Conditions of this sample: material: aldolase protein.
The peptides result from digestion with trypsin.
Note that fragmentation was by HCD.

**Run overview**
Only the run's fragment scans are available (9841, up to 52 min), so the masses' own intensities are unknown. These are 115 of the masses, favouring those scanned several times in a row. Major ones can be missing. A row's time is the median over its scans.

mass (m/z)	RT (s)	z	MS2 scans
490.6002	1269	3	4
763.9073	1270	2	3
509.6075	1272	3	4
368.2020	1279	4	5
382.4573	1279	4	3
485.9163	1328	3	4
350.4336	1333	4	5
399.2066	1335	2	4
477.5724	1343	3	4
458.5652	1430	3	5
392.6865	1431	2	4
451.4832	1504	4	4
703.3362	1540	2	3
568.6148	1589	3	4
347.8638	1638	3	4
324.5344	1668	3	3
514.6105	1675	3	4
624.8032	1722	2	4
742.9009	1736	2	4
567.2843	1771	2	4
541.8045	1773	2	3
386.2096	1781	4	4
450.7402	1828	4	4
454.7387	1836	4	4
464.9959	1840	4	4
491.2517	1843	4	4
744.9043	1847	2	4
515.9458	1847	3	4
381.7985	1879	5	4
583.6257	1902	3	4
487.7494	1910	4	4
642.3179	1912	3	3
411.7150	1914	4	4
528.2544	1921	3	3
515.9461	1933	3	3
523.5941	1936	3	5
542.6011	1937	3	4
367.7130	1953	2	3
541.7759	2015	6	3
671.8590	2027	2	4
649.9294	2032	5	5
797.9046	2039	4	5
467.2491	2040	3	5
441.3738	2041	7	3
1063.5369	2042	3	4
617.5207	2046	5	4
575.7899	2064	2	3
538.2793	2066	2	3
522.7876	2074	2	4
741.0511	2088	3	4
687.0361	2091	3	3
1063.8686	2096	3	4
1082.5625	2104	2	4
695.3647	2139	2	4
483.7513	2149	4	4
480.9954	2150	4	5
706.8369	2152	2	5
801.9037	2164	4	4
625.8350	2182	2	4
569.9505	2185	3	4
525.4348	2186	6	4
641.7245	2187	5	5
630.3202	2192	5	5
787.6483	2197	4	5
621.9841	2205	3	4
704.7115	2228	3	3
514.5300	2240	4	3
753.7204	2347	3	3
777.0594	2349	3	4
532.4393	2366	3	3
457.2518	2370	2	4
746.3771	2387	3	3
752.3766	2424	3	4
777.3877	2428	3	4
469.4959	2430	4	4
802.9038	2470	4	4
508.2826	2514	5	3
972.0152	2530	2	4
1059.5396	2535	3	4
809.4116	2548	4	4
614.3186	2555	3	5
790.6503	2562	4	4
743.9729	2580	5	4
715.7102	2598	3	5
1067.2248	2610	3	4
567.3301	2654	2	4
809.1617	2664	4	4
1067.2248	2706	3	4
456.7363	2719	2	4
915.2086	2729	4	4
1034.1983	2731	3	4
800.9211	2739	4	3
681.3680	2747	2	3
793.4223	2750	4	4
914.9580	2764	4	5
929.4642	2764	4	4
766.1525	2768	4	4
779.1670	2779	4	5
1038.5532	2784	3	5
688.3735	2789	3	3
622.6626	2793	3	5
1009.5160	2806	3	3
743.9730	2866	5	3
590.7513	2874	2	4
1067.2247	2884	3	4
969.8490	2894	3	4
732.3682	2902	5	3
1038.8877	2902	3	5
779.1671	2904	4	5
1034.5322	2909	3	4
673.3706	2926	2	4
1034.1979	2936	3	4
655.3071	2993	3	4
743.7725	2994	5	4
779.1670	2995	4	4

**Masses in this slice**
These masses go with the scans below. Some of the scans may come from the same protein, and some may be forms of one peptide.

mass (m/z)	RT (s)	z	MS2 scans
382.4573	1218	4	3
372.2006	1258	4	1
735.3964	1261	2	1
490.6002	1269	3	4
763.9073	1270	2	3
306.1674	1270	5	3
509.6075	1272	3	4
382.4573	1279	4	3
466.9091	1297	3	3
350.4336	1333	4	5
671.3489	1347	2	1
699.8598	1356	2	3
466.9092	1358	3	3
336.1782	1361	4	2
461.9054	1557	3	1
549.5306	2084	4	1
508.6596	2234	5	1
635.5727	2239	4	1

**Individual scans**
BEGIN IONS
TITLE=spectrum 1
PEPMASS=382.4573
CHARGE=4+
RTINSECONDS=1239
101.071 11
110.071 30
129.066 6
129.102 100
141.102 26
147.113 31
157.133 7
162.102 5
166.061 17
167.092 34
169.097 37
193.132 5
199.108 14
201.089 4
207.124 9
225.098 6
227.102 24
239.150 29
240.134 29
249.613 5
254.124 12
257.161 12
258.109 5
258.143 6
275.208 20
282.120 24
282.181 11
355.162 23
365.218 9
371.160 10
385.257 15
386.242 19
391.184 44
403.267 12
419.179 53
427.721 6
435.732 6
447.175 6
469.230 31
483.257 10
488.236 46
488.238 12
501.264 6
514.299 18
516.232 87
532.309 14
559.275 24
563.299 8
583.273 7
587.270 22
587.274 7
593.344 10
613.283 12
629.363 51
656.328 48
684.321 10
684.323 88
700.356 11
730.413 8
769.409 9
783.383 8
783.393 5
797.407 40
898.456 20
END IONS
Peak annotations: y1 147.113 | y2 275.208 | y3 403.267 | y4 532.309 | y5 629.363 | y6 730.413 | b4 516.232 | b5 613.283 | b6 684.321 | b7 797.407 | b8 898.456 | y1-H2O 129.102 | y3-H2O 385.257 | y3-NH3 386.242 | y4-H2O 514.299 | y4-NH3(2+) 258.143 | b4-H2O(2+) 249.613 | a4 488.238 | a6 656.328 | a7 769.409 | int. PAL 282.181 | int. PEQ 355.162 | int. PEQK 483.257 | immonium Q 101.071 | immonium H 110.071
Proposed peptide: [+57.0215]-PHSHPALTPEQKK
Probability correct: 70%
Alternatives: none

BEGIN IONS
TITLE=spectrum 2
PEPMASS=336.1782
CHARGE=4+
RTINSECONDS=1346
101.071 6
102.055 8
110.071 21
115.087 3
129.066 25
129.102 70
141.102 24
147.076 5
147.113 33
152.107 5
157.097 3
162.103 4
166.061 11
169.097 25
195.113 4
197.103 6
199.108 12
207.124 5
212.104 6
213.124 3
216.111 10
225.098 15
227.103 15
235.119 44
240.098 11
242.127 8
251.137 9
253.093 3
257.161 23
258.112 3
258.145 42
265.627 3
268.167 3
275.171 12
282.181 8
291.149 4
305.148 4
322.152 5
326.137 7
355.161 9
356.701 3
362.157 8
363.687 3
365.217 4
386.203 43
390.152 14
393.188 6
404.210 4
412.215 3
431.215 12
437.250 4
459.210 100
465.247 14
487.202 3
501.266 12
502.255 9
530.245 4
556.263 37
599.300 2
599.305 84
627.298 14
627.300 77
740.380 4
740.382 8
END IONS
Peak annotations: y1 147.113 | y2 275.171 | y3 404.210 | y4 501.266 | y4(2+) 251.137 | b2 235.119 | b3 322.152 | b4 459.210 | b5 556.263 | b6 627.300 | b7 740.382 | y1-H2O 129.102 | y2-H2O 257.161 | y2-NH3 258.145 | y3-H2O 386.203 | b6-H2O(2+) 305.148 | b8-H2O(2+) 412.215 | a2 207.124 | a4 431.215 | a6 599.305 | int. PA-CO 141.102 | int. PA 169.097 | int. HS-CO 197.103 | int. TP 199.108 | int. HS 225.098 | int. PE 227.103 | int. PAL 282.181 | int. PEQ 355.161 | int. HSH 362.157 | int. SHPA 393.188 | immonium Q 101.071 | immonium E 102.055 | immonium H 110.071
Proposed peptide: PHSHPALTPEQK
Probability correct: 99%
Alternatives: none

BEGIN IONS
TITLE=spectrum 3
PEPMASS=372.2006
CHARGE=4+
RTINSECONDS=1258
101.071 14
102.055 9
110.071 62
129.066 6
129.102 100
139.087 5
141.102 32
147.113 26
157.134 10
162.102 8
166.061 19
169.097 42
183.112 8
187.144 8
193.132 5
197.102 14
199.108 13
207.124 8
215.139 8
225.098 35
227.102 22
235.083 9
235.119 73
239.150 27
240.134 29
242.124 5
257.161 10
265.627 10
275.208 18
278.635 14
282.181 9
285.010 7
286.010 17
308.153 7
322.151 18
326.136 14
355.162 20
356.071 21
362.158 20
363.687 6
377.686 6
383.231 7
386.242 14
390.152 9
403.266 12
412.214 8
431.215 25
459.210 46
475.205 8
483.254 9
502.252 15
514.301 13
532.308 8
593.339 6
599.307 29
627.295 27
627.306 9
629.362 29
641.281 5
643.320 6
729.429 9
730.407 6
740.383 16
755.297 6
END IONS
Peak annotations: nothing assigned
Proposed peptide: unassigned

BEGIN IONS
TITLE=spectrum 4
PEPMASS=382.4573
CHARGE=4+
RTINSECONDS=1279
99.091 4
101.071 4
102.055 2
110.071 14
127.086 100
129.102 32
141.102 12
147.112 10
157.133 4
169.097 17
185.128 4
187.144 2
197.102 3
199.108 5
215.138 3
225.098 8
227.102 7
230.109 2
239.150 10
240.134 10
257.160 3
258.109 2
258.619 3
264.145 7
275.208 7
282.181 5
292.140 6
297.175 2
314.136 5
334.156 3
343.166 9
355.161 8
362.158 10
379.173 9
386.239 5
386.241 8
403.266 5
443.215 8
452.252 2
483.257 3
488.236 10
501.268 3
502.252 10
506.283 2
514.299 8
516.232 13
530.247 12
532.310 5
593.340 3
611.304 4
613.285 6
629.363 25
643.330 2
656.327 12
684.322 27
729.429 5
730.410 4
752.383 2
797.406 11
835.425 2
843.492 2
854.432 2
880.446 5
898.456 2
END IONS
Peak annotations: y1 147.112 | y2 275.208 | y3 403.266 | y4 532.310 | y5 629.363 | y6 730.410 | y7 843.492 | b2 292.140 | b3 379.173 | b4 516.232 | b4(2+) 258.619 | b5 613.285 | b6 684.322 | b7 797.406 | b8 898.456 | y1-H2O 129.102 | y3-NH3 386.239 | y4-H2O 514.299 | b8-H2O 880.446 | a1 127.086 | a2 264.145 | a4 488.236 | a6 656.327 | int. PA-CO 141.102 | int. AL-CO 157.133 | int. PA 169.097 | int. AL 185.128 | int. LT-CO 187.144 | int. HS-CO 197.102 | int. TP 199.108 | int. LT 215.138 | int. HS 225.098 | int. PE 227.102 | int. QK 257.160 | int. EQ 258.109 | int. PAL 282.181 | int. PEQ 355.161 | int. HSH 362.158 | int. PEQK 483.257 | immonium Q 101.071 | immonium E 102.055 | immonium H 110.071
Proposed peptide: [+57.0215]-PHSHPALTPEQKK
Probability correct: 50%
Alternatives: PH[+57.0215]SHPALTPEQKK (20%)
Same sequence; the site is what is uncertain.

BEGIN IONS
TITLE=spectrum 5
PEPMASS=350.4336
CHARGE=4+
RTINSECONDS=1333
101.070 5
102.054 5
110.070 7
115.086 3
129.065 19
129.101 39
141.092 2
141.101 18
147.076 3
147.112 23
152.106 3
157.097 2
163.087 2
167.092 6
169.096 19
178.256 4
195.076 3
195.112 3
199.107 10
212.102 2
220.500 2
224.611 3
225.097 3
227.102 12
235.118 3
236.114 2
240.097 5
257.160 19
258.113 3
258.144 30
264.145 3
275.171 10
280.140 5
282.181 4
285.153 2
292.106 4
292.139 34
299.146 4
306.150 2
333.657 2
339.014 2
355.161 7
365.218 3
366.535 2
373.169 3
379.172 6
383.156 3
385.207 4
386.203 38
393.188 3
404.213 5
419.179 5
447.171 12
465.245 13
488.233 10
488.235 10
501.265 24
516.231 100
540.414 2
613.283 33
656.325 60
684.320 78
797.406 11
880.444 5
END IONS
Compared with scan 2, this peptide measures about 57.02 Da heavier. Shared peaks include that scan's y1, y2, y3 and y4. Shifted by that mass: that scan's b2 to 292.139, b3 to 379.172, b4 to 516.231, b5 to 613.283, b6 to 684.320.
Peak annotations: y1 147.112 | y2 275.171 | y3 404.213 | y4 501.265 | b2 292.139 | b3 379.172 | b4 516.231 | b5 613.283 | b6 684.320 | b7 797.406 | y1-H2O 129.101 | y2-H2O 257.160 | y2-NH3 258.144 | y3-H2O 386.203 | y7-NH3(2+) 385.207 | b6-H2O(2+) 333.657 | b8-H2O 880.444 | a2 264.145 | a4 488.235 | a6 656.325 | int. PA-CO 141.101 | int. PA 169.096 | int. TP 199.107 | int. HS 225.097 | int. PE 227.102 | int. HP 235.118 | int. PAL 282.181 | int. PEQ 355.161 | int. SHPA 393.188 | immonium Q 101.070 | immonium E 102.054 | immonium H 110.070
Proposed peptide: [+57.0215]-PHSHPALTPEQK
Probability correct: 70%
Alternatives: none

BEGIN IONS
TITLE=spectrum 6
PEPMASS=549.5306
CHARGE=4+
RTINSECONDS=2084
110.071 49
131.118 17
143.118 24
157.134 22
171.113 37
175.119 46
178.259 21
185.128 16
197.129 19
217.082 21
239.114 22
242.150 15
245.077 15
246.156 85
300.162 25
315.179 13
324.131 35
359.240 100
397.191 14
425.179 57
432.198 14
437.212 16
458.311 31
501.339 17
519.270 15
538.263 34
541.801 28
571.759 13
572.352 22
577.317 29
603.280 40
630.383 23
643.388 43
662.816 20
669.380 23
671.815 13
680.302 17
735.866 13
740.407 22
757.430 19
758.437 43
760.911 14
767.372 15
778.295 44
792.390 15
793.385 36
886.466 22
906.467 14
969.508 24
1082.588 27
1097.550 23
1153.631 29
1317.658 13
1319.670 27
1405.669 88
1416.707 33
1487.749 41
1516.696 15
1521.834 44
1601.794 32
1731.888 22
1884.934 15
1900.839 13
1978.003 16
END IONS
Peak annotations: nothing assigned
Proposed peptide: no reliable match

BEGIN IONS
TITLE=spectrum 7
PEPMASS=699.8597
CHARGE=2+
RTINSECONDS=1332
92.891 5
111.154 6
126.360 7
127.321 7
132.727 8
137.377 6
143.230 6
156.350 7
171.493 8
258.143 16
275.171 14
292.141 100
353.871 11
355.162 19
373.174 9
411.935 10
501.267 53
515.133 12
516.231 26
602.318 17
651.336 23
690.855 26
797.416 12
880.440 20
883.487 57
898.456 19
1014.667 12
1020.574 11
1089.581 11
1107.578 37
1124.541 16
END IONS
Peak annotations: y2 275.171 | y4 501.267 | y5 602.318 | y8 883.487 | y10 1107.578 | y11(2+) 651.336 | b2 292.141 | b4 516.231 | b7 797.416 | b8 898.456 | b10 1124.541 | y2-NH3 258.143 | y10-H2O 1089.581 | b8-H2O 880.440 | precursor-H2O(2+) 690.855 | int. PEQ 355.162
Proposed peptide: PH[+57.0215]SHPALTPEQK
Probability correct: 40%
Alternatives: none

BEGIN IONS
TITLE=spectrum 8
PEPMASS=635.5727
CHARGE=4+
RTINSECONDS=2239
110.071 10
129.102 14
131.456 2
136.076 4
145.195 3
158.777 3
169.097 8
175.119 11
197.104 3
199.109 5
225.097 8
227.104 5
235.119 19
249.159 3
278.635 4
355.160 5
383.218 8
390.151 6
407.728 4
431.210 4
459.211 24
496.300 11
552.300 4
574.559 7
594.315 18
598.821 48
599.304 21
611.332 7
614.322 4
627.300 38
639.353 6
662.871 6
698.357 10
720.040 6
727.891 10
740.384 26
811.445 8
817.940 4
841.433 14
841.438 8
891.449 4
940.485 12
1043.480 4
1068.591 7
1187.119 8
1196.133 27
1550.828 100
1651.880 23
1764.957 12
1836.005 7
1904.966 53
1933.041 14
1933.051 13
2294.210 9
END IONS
Peak annotations: y1 175.119 | y3 383.218 | y4 496.300 | y5 611.332 | y6 698.357 | y7 811.445 | y8 940.485 | y9 1068.591 | y11(2+) 662.871 | y13 1550.828 | y14 1651.880 | y15 1764.957 | y16 1836.005 | y17 1933.051 | y20 2294.210 | y21(2+) 1196.133 | b16(3+) 614.322 | y14-NH3(2+) 817.940 | y21-H2O(2+) 1187.119 | int. PA 169.097 | int. HS-CO 197.104 | int. TP 199.109 | int. HS 225.097 | int. PE 227.104 | int. PH 235.119 | int. PEQ 355.160 | int. PHSH 459.211 | int. PHSHPA 627.300 | immonium H 110.071
Proposed peptide: M[+15.9949]PHSHPALTPEQKKELSDIAHR at M+1
Probability correct: 65%
Alternatives: MP[+15.9949]HSHPALTPEQKKELSDIAHR at M+1 (5%); MPHSH[+15.9949]PALTPEQKKELSDIAHR at M+1 (5%); MPH[+15.9949]SHPALTPEQKKELSDIAHR at M+1 (5%)
Same sequence; the site is what is uncertain.

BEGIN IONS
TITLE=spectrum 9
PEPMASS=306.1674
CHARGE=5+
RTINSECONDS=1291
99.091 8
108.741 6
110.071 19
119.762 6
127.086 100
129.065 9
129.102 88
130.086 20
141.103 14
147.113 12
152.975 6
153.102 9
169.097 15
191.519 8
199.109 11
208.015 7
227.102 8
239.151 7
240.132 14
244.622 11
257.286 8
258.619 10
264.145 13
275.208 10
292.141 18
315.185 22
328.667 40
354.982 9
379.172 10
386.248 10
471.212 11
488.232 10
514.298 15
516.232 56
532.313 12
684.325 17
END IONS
Peak annotations: y1 147.113 | y2 275.208 | y4 532.313 | y5(2+) 315.185 | b2 292.141 | b3 379.172 | b4 516.232 | b4(2+) 258.619 | b6 684.325 | y1-H2O 129.102 | y1-NH3 130.086 | y4-H2O 514.298 | a1 127.086 | a2 264.145 | int. PA-CO 141.103 | int. PA 169.097 | int. TP 199.109 | int. PE 227.102 | immonium H 110.071
Proposed peptide: [+57.0215]-PHSHPALTPEQKK
Probability correct: 65%
Alternatives: PH[+57.0215]SHPALTPEQKK (10%)
Same sequence; the site is what is uncertain.

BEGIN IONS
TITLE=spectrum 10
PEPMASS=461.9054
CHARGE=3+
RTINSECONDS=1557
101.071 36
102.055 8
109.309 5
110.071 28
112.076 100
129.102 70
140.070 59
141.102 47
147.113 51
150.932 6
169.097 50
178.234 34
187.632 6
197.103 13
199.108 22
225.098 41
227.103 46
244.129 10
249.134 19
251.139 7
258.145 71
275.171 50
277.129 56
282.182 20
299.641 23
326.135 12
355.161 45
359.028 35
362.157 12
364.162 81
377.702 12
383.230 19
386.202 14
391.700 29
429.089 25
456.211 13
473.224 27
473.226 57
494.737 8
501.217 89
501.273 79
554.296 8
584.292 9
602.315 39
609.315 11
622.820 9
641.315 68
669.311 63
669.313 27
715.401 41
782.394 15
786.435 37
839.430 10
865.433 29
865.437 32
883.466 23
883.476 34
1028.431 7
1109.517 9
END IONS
Compared with scan 2, the neutral mass is about 42.01 Da heavier. Recurring here: scan 2's y1, y2, y4 and y4(2+). Moved by the same mass: scan 2's b2 to 277.129, b3 to 364.162, b4 to 501.217, b6 to 669.311, b7 to 782.394.
Peak annotations: y1 147.113 | y2 275.171 | y4 501.273 | y4(2+) 251.139 | y5 602.315 | y6 715.401 | y7 786.435 | y10(2+) 554.296 | y11(2+) 622.820 | b1 140.070 | b2 277.129 | b3 364.162 | b4 501.217 | b5(2+) 299.641 | b6 669.311 | b7 782.394 | b7(2+) 391.700 | y1-H2O 129.102 | y2-NH3 258.145 | y3-H2O 386.202 | b8-H2O 865.433 | a1 112.076 | a2 249.134 | a4 473.226 | a6 641.315 | int. PA-CO 141.102 | int. PA 169.097 | int. HS-CO 197.103 | int. TP 199.108 | int. HS 225.098 | int. PE 227.103 | int. PAL 282.182 | int. PEQ 355.161 | int. HSH 362.157 | int. PALT 383.230 | int. TPEQ 456.211 | immonium Q 101.071 | immonium E 102.055 | immonium H 110.071
Proposed peptide: [+42.0106]-PHSHPALTPEQK
Probability correct: 99%
Alternatives: none

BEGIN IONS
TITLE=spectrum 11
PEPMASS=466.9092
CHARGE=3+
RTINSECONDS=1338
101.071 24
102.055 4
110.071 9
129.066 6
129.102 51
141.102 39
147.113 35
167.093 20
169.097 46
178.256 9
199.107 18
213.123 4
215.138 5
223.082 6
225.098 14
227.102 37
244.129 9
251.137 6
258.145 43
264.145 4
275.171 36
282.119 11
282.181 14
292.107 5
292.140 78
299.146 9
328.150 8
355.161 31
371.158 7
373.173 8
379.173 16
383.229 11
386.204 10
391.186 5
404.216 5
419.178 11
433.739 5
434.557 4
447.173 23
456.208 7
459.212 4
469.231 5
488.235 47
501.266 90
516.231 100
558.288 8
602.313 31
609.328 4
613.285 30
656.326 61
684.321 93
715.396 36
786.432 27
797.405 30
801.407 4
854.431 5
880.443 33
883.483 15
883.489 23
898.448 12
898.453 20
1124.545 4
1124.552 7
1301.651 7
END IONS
Against scan 2, this peptide measures about 57.02 Da heavier. The peaks in common include that scan's y1, y2, y3, y4 and y4(2+). Shifted by that mass: that scan's b2 to 292.140, b3 to 379.173, b4 to 516.231, b5 to 613.285, b6 to 684.321.
Peak annotations: y1 147.113 | y2 275.171 | y3 404.216 | y4 501.266 | y4(2+) 251.137 | y5 602.313 | y6 715.396 | y7 786.432 | y8 883.489 | b2 292.140 | b3 379.173 | b4 516.231 | b5 613.285 | b6 684.321 | b7 797.405 | b8 898.453 | b10 1124.545 | y1-H2O 129.102 | y2-NH3 258.145 | y3-H2O 386.204 | y8-NH3(2+) 433.739 | b8-H2O 880.443 | a2 264.145 | a4 488.235 | a6 656.326 | int. PA-CO 141.102 | int. PA 169.097 | int. TP 199.107 | int. LT 215.138 | int. HS 225.098 | int. PE 227.102 | int. PAL 282.181 | int. TPE 328.150 | int. PEQ 355.161 | int. PALT 383.229 | int. TPEQ 456.208 | int. HSHP 459.212 | int. PALTPE 609.328 | immonium Q 101.071 | immonium E 102.055 | immonium H 110.071
Proposed peptide: [+57.0215]-PHSHPALTPEQK
Probability correct: 75%
Alternatives: PH[+57.0215]SHPALTPEQK (15%)
Same sequence; the site is what is uncertain.

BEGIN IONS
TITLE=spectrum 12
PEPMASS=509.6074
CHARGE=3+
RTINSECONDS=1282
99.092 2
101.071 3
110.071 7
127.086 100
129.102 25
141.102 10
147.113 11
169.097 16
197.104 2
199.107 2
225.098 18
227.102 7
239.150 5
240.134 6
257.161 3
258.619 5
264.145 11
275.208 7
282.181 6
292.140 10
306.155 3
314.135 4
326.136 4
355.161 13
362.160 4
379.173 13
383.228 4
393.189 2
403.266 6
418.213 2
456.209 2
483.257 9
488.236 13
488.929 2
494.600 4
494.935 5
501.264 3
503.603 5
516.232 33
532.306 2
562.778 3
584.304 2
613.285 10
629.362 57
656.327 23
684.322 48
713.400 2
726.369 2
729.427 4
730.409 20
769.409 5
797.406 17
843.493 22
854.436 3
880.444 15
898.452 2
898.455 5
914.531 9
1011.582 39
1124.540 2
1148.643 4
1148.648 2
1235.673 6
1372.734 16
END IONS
Peak annotations: y1 147.113 | y2 275.208 | y3 403.266 | y4 532.306 | y5 629.362 | y6 730.409 | y7 843.493 | y8 914.531 | y9 1011.582 | y10 1148.643 | y11 1235.673 | y12 1372.734 | b2 292.140 | b3 379.173 | b4 516.232 | b4(2+) 258.619 | b5 613.285 | b6 684.322 | b7 797.406 | b8 898.452 | b10 1124.540 | b10(2+) 562.778 | y1-H2O 129.102 | b8-H2O 880.444 | a1 127.086 | a2 264.145 | a4 488.236 | a6 656.327 | a7 769.409 | precursor-H2O(3+) 503.603 | int. PA-CO 141.102 | int. PA 169.097 | int. HS-CO 197.104 | int. TP 199.107 | int. HS 225.098 | int. PE 227.102 | int. QK 257.161 | int. PAL 282.181 | int. HPA 306.155 | int. PEQ 355.161 | int. HSH 362.160 | int. PALT 383.228 | int. SHPA 393.189 | int. TPEQ 456.209 | int. PEQK 483.257 | immonium Q 101.071 | immonium H 110.071
Proposed peptide: [+57.0215]-PHSHPALTPEQKK
Probability correct: 75%
Alternatives: PH[+57.0215]SHPALTPEQKK (15%)
Same sequence; the site is what is uncertain.

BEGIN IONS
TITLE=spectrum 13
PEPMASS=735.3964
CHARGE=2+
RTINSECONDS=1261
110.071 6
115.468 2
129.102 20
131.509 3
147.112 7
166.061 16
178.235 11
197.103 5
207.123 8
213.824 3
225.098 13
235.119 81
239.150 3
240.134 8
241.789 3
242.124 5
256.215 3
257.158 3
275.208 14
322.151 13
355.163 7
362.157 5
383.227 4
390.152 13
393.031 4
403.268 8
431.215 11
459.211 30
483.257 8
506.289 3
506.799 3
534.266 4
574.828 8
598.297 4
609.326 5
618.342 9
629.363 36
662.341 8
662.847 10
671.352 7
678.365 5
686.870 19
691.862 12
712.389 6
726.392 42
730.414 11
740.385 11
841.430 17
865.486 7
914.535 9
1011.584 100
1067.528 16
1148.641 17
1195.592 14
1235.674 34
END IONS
Relative to scan 2, this peptide measures about 128.09 Da heavier. The peaks in common include scan 2's b2, b3, b4, b7 and y1. Shifted by that mass: scan 2's y2 to 403.268 (y3 here), y4 to 629.363 (y5 here).
Peak annotations: y1 147.112 | y2 275.208 | y3 403.268 | y5 629.363 | y6 730.414 | y8 914.535 | y9 1011.584 | y9(2+) 506.289 | y10 1148.641 | y10(2+) 574.828 | y11 1235.674 | y11(2+) 618.342 | y12(2+) 686.870 | b2 235.119 | b3 322.151 | b4 459.211 | b7 740.385 | b8 841.430 | b10 1067.528 | b10(2+) 534.266 | b11 1195.592 | b11(2+) 598.297 | b12(2+) 662.341 | y1-H2O 129.102 | y12-NH3(2+) 678.365 | a2 207.123 | a4 431.215 | a7 712.389 | precursor-H2O(2+) 726.392 | int. HS-CO 197.103 | int. HS 225.098 | int. PEQ 355.163 | int. HSH 362.157 | int. PALT 383.227 | int. PEQK 483.257 | int. PALTPE 609.326 | immonium H 110.071 | b12(2+) isotope 662.847
Proposed peptide: PHSHPALTPEQKK
Probability correct: 99%
Alternatives: none

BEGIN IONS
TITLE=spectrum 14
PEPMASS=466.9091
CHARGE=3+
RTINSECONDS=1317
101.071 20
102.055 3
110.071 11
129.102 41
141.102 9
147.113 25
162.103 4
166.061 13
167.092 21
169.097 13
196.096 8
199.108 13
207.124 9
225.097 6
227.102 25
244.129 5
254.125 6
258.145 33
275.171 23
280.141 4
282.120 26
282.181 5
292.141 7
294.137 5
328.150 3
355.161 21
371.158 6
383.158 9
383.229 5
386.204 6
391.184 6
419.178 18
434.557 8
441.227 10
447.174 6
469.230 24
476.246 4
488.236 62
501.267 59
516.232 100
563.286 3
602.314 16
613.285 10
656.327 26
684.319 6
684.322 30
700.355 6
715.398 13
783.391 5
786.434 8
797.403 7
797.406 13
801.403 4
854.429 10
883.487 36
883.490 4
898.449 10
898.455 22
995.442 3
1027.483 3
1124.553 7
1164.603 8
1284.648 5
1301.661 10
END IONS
Compared with scan 2, this peptide measures about 57.02 Da heavier. Shared peaks include that scan's y1, y2 and y4. Moved by the same mass: scan 2's b2 to 292.141, b4 to 516.232, b5 to 613.285, b6 to 684.322, b7 to 797.406.
Peak annotations: y1 147.113 | y2 275.171 | y4 501.267 | y5 602.314 | y6 715.398 | y7 786.434 | y8 883.490 | b2 292.141 | b4 516.232 | b5 613.285 | b6 684.322 | b7 797.406 | b8 898.455 | b10 1124.553 | y1-H2O 129.102 | y2-NH3 258.145 | y3-H2O 386.204 | a4 488.236 | a6 656.327 | int. PA-CO 141.102 | int. PA 169.097 | int. TP 199.108 | int. HS 225.097 | int. PE 227.102 | int. PAL 282.181 | int. TPE 328.150 | int. PEQ 355.161 | int. PALT 383.229 | immonium Q 101.071 | immonium E 102.055 | immonium H 110.071
Proposed peptide: [+57.0215]-PHSHPALTPEQK
Probability correct: 55%
Alternatives: PH[+57.0215]SHPALTPEQK (15%)
Same sequence; the site is what is uncertain.

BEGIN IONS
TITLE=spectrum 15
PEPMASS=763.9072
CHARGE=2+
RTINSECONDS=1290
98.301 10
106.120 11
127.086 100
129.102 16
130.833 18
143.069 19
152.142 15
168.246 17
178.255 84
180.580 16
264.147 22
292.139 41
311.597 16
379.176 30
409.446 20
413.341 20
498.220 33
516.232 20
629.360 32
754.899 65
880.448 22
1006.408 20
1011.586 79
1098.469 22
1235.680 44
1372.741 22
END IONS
Peak annotations: y5 629.360 | y9 1011.586 | y11 1235.680 | b2 292.139 | b3 379.176 | b4 516.232 | y1-H2O 129.102 | b4-H2O 498.220 | b8-H2O 880.448 | a2 264.147 | precursor-H2O(2+) 754.899
Proposed peptide: PH[+57.0215]SHPALTPEQKK
Probability correct: 20%
Alternatives: [+57.0215]-PHSHPALTPEQKK (15%)
Same sequence; the site is what is uncertain.

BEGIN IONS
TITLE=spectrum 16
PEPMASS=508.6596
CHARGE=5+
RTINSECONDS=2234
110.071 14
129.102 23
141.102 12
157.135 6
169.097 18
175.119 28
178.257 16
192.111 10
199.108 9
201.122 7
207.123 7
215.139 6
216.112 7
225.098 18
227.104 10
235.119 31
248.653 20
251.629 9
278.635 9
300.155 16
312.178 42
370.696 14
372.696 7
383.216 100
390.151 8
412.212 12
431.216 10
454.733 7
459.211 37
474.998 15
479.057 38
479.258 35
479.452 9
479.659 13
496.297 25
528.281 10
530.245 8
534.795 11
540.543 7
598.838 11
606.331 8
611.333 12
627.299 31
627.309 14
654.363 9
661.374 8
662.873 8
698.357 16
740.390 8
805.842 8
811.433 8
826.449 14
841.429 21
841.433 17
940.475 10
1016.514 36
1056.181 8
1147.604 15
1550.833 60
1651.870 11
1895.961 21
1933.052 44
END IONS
Peak annotations: y1 175.119 | y2 312.178 | y3 383.216 | y3(2+) 192.111 | y4 496.297 | y4(2+) 248.653 | y5 611.333 | y6 698.357 | y7 811.433 | y8 940.475 | y9(2+) 534.795 | y10(2+) 598.838 | y11(2+) 662.873 | y13 1550.833 | y14 1651.870 | y14(2+) 826.449 | y17 1933.052 | y20(2+) 1147.604 | y21(5+) 479.057 | y11-NH3(2+) 654.363 | int. PA-CO 141.102 | int. PA 169.097 | int. TP 199.108 | int. LS 201.122 | int. PH-CO 207.123 | int. LT 215.139 | int. HS 225.098 | int. PE 227.104 | int. PH 235.119 | int. DIA 300.155 | int. PHSH 459.211 | int. PHSHPA 627.299 | int. PEQKKE 740.390 | immonium H 110.071 | y21(5+) isotope 479.258
Proposed peptide: M[+15.9949]PHSHPALTPEQKKELSDIAHR at M+1
Probability correct: 70%
Alternatives: MP[+15.9949]HSHPALTPEQKKELSDIAHR at M+1 (10%)
Same sequence; the site is what is uncertain.

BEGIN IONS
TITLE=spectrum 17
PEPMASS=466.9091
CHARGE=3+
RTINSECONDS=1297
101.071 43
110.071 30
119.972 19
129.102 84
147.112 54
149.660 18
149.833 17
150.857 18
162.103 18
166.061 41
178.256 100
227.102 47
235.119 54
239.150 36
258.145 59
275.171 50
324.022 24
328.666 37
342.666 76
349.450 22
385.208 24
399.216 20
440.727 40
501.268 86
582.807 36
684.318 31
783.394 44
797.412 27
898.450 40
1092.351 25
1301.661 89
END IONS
Relative to scan 2, the neutral mass is about 57.02 Da heavier. Shared peaks include scan 2's b2, y1, y2 and y4. Shifted by that mass: scan 2's b6 to 684.318, b7 to 797.412.
Peak annotations: y1 147.112 | y2 275.171 | y4 501.268 | y10(2+) 582.807 | y11 1301.661 | b2 235.119 | b6 684.318 | b6(2+) 342.666 | b7 797.412 | b8 898.450 | y1-H2O 129.102 | y2-NH3 258.145 | y7-NH3(2+) 385.208 | b8-H2O(2+) 440.727 | int. PE 227.102 | immonium Q 101.071 | immonium H 110.071
Proposed peptide: PHSH[+57.0215]PALTPEQK
Probability correct: 70%
Alternatives: none

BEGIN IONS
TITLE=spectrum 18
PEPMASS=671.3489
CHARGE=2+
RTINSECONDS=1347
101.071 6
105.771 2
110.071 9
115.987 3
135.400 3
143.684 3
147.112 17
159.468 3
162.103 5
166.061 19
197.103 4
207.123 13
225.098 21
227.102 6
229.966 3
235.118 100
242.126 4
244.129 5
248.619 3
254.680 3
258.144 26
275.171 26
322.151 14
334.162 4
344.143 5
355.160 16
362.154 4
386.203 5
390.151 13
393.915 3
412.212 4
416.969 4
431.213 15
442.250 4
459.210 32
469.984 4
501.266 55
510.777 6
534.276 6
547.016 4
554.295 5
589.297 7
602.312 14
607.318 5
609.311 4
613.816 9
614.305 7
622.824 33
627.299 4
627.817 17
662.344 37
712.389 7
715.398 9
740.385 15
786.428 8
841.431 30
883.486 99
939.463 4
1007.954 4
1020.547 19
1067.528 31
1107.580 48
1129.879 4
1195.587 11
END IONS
Same neutral mass as scan 2, in a different charge state and at about the same time. Recurring here: that scan's b2, b3, b4, b6, b7, y1, y2 and y4.
Peak annotations: y1 147.112 | y2 275.171 | y4 501.266 | y5 602.312 | y6 715.398 | y7 786.428 | y8 883.486 | y8(2+) 442.250 | y9 1020.547 | y9(2+) 510.777 | y10 1107.580 | y10(2+) 554.295 | y11(2+) 622.824 | b2 235.118 | b3 322.151 | b4 459.210 | b6 627.299 | b7 740.385 | b8 841.431 | b10 1067.528 | b11 1195.587 | y2-NH3 258.144 | y3-H2O 386.203 | y11-H2O(2+) 613.816 | y11-NH3(2+) 614.305 | b8-H2O(2+) 412.212 | b11-H2O(2+) 589.297 | a2 207.123 | a4 431.213 | a7 712.389 | precursor-H2O(2+) 662.344 | int. HS-CO 197.103 | int. HS 225.098 | int. PE 227.102 | int. PEQ 355.160 | int. HSH 362.154 | immonium Q 101.071 | immonium H 110.071
Proposed peptide: PHSHPALTPEQK
Probability correct: 99%
Alternatives: none

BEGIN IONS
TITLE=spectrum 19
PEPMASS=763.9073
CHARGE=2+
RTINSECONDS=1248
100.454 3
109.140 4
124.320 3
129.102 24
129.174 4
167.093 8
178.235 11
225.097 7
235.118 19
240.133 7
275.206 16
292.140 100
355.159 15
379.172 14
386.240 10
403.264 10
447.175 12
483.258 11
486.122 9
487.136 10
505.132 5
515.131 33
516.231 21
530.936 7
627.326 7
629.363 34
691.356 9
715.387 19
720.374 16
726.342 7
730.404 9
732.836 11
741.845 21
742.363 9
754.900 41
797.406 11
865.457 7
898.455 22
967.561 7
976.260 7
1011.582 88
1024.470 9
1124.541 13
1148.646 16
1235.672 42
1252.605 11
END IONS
Compared with scan 13, the neutral mass is about 57.02 Da heavier. Shared peaks include that scan's y2, y3, y5, y6, y9, y10 and y11. Moved by the same mass: that scan's b2 to 292.140, b3 to 379.172, b4 to 516.231, b7 to 797.406, b8 to 898.455.
Peak annotations: y2 275.206 | y3 403.264 | y5 629.363 | y6 730.404 | y9 1011.582 | y10 1148.646 | y11 1235.672 | y12(2+) 715.387 | b2 292.140 | b3 379.172 | b4 516.231 | b7 797.406 | b8 898.455 | b10 1124.541 | b11 1252.605 | y1-H2O 129.102 | y3-NH3 386.240 | precursor-H2O(2+) 754.900 | int. SH 225.097 | int. HP 235.118 | int. PEQ 355.159 | int. PEQK 483.258
Proposed peptide: PH[+57.0215]SHPALTPEQKK
Probability correct: 65%
Alternatives: [+57.0215]-PHSHPALTPEQKK (10%)
Same sequence; the site is what is uncertain.

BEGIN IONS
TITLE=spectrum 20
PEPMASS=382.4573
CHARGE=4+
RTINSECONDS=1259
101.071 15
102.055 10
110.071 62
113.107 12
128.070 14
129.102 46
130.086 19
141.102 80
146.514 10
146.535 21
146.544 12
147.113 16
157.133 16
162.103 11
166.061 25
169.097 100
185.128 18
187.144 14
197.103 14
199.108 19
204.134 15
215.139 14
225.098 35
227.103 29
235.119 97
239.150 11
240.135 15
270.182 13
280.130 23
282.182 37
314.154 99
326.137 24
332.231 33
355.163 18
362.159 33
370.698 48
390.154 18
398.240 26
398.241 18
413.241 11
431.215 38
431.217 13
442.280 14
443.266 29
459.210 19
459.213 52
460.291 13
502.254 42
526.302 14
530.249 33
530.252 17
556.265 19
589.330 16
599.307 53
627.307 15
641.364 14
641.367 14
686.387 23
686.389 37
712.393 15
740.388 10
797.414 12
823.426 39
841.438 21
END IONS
Compared with scan 13, the neutral mass is about 57.02 Da heavier. The peaks in common include that scan's b2, b4, b7, b8 and y1. Moved by the same mass: scan 13's y2 to 332.231, y3 to 460.291, y5 to 686.387.
Peak annotations: y1 147.113 | y2 332.231 | y3 460.291 | y4 589.330 | y5 686.387 | b2 235.119 | b4 459.210 | b5 556.265 | b6 627.307 | b6(2+) 314.154 | b7 740.388 | b7(2+) 370.698 | b8 841.438 | y1-H2O 129.102 | y1-NH3 130.086 | y3-H2O 442.280 | y3-NH3 443.266 | y9-NH3(2+) 526.302 | b8-H2O 823.426 | a4 431.217 | a6 599.307 | a7 712.393 | int. PAL 282.182 | int. PEQ 355.163 | int. HSH 362.159 | int. HSHP 459.213 | immonium Q 101.071 | immonium E 102.055 | immonium H 110.071
Proposed peptide: PHSHPALTPEQK[+57.0215]K
Probability correct: 75%
Alternatives: none

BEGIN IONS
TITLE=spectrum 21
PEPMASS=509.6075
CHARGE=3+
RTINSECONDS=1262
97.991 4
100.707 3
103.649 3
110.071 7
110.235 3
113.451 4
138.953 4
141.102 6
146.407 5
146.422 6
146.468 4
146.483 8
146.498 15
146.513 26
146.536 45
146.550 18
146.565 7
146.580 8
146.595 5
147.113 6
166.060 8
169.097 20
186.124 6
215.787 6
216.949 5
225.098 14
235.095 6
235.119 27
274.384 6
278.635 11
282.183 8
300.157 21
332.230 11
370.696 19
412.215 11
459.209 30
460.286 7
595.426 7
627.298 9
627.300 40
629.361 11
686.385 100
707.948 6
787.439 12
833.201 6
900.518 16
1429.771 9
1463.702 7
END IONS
Compared with scan 13, this peptide measures about 57.02 Da heavier. Recurring here: that scan's b2, b4 and y1. Moved by the same mass: that scan's y2 to 332.230, y3 to 460.286, y5 to 686.385, y6 to 787.439.
Peak annotations: y1 147.113 | y2 332.230 | y3 460.286 | y5 686.385 | y6 787.439 | y7 900.518 | y12 1429.771 | b2 235.119 | b4 459.209 | b5(2+) 278.635 | b6 627.300 | b7(2+) 370.696 | b8-H2O(2+) 412.215 | int. PA-CO 141.102 | int. PA 169.097 | int. HS 225.098 | int. PAL 282.183 | immonium H 110.071
Proposed peptide: PHSHPALTPEQK[+57.0215]K
Probability correct: 85%
Alternatives: PHSHPALTPEQKK[+57.0215] (5%)
Same sequence; the site is what is uncertain.

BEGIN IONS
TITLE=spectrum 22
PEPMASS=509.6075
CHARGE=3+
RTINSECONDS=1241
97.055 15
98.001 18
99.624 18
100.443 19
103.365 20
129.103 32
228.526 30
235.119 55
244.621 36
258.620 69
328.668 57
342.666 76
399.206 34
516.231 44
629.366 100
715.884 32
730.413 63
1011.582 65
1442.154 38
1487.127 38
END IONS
Peak annotations: y5 629.366 | y6 730.413 | y9 1011.582 | b2 235.119 | b4 516.231 | b4(2+) 258.620 | b6(2+) 342.666 | b7(2+) 399.206 | y1-H2O 129.103
Proposed peptide: PHSH[+57.0215]PALTPEQKK
Probability correct: 35%
Alternatives: none

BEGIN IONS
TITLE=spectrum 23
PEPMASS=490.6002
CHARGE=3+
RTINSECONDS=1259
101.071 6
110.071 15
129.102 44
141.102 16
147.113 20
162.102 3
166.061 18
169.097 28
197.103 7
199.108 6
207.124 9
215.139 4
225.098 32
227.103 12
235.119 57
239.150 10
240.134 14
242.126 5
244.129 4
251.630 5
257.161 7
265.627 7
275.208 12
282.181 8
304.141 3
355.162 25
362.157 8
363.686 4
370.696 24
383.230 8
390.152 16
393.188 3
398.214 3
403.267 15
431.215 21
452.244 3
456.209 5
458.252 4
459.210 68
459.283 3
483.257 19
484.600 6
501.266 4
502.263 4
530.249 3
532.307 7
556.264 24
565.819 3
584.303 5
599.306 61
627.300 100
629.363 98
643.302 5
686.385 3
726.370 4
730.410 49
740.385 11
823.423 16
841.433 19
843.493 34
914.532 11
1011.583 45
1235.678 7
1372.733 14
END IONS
The same neutral mass as scan 13, in a different charge state and at about the same time. Shared peaks include scan 13's y1, y2, y3, y5, y6, y8, y9 and y11.
Peak annotations: y1 147.113 | y2 275.208 | y3 403.267 | y4 532.307 | y5 629.363 | y6 730.410 | y7 843.493 | y8 914.532 | y9 1011.583 | y11 1235.678 | y12 1372.733 | y12(3+) 458.252 | b2 235.119 | b4 459.210 | b5 556.264 | b6 627.300 | b7 740.385 | b7(2+) 370.696 | b8 841.433 | y1-H2O 129.102 | y10-H2O(2+) 565.819 | b3-H2O 304.141 | b8-H2O 823.423 | a2 207.124 | a4 431.215 | a6 599.306 | precursor-H2O(3+) 484.600 | int. PA-CO 141.102 | int. PA 169.097 | int. HS-CO 197.103 | int. TP 199.108 | int. LT 215.139 | int. HS 225.098 | int. PE 227.103 | int. QK 257.161 | int. PAL 282.181 | int. PEQ 355.162 | int. HSH 362.157 | int. PALT 383.230 | int. SHPA 393.188 | int. TPEQ 456.209 | int. PEQK 483.257 | immonium Q 101.071 | immonium H 110.071
Proposed peptide: PHSHPALTPEQKK
Probability correct: 99%
Alternatives: none

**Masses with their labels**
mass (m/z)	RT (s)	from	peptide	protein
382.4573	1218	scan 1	[+57.0215]-PHSHPALTPEQKK (uncertain)	ALDOA, if the peptide is right
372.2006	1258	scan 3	unlabelled	-
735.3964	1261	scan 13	PHSHPALTPEQKK	ALDOA
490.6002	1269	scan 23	PHSHPALTPEQKK	ALDOA
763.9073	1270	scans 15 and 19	PH[+57.0215]SHPALTPEQKK (uncertain)	ALDOA, if the peptide is right
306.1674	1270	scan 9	[+57.0215]-PHSHPALTPEQKK (uncertain)	ALDOA, if the peptide is right
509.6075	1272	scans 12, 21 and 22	PHSHPALTPEQK[+57.0215]K (site uncertain)	ALDOA
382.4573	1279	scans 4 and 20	PHSHPALTPEQK[+57.0215]K (uncertain)	ALDOA, if the peptide is right
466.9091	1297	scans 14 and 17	PHSH[+57.0215]PALTPEQK (uncertain)	ALDOA, if the peptide is right
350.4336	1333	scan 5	[+57.0215]-PHSHPALTPEQK (uncertain)	ALDOA, if the peptide is right
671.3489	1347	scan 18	PHSHPALTPEQK	ALDOA
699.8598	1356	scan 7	PH[+57.0215]SHPALTPEQK (only a guess)	ALDOA, if the peptide is right
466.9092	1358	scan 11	[+57.0215]-PHSHPALTPEQK (site uncertain)	ALDOA
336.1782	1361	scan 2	PHSHPALTPEQK	ALDOA
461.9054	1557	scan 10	[+42.0106]-PHSHPALTPEQK	ALDOA
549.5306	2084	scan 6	unlabelled	-
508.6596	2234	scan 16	M[+15.9949]PHSHPALTPEQKKELSDIAHR at M+1 (uncertain)	ALDOA, if the peptide is right
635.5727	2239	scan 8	M[+15.9949]PHSHPALTPEQKKELSDIAHR at M+1 (site uncertain)	ALDOA

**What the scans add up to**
- Scans 2, 8, 10, 11, 12, 13, 18, 21 and 23: 3 peptides of Fructose-bisphosphate aldolase A (ALDOA, P00883). These scans cover residues 1-22 of its 364 residues. Scans 1, 4, 5, 7, 9, 14, 15, 16, 17, 19, 20 and 22 may belong here too.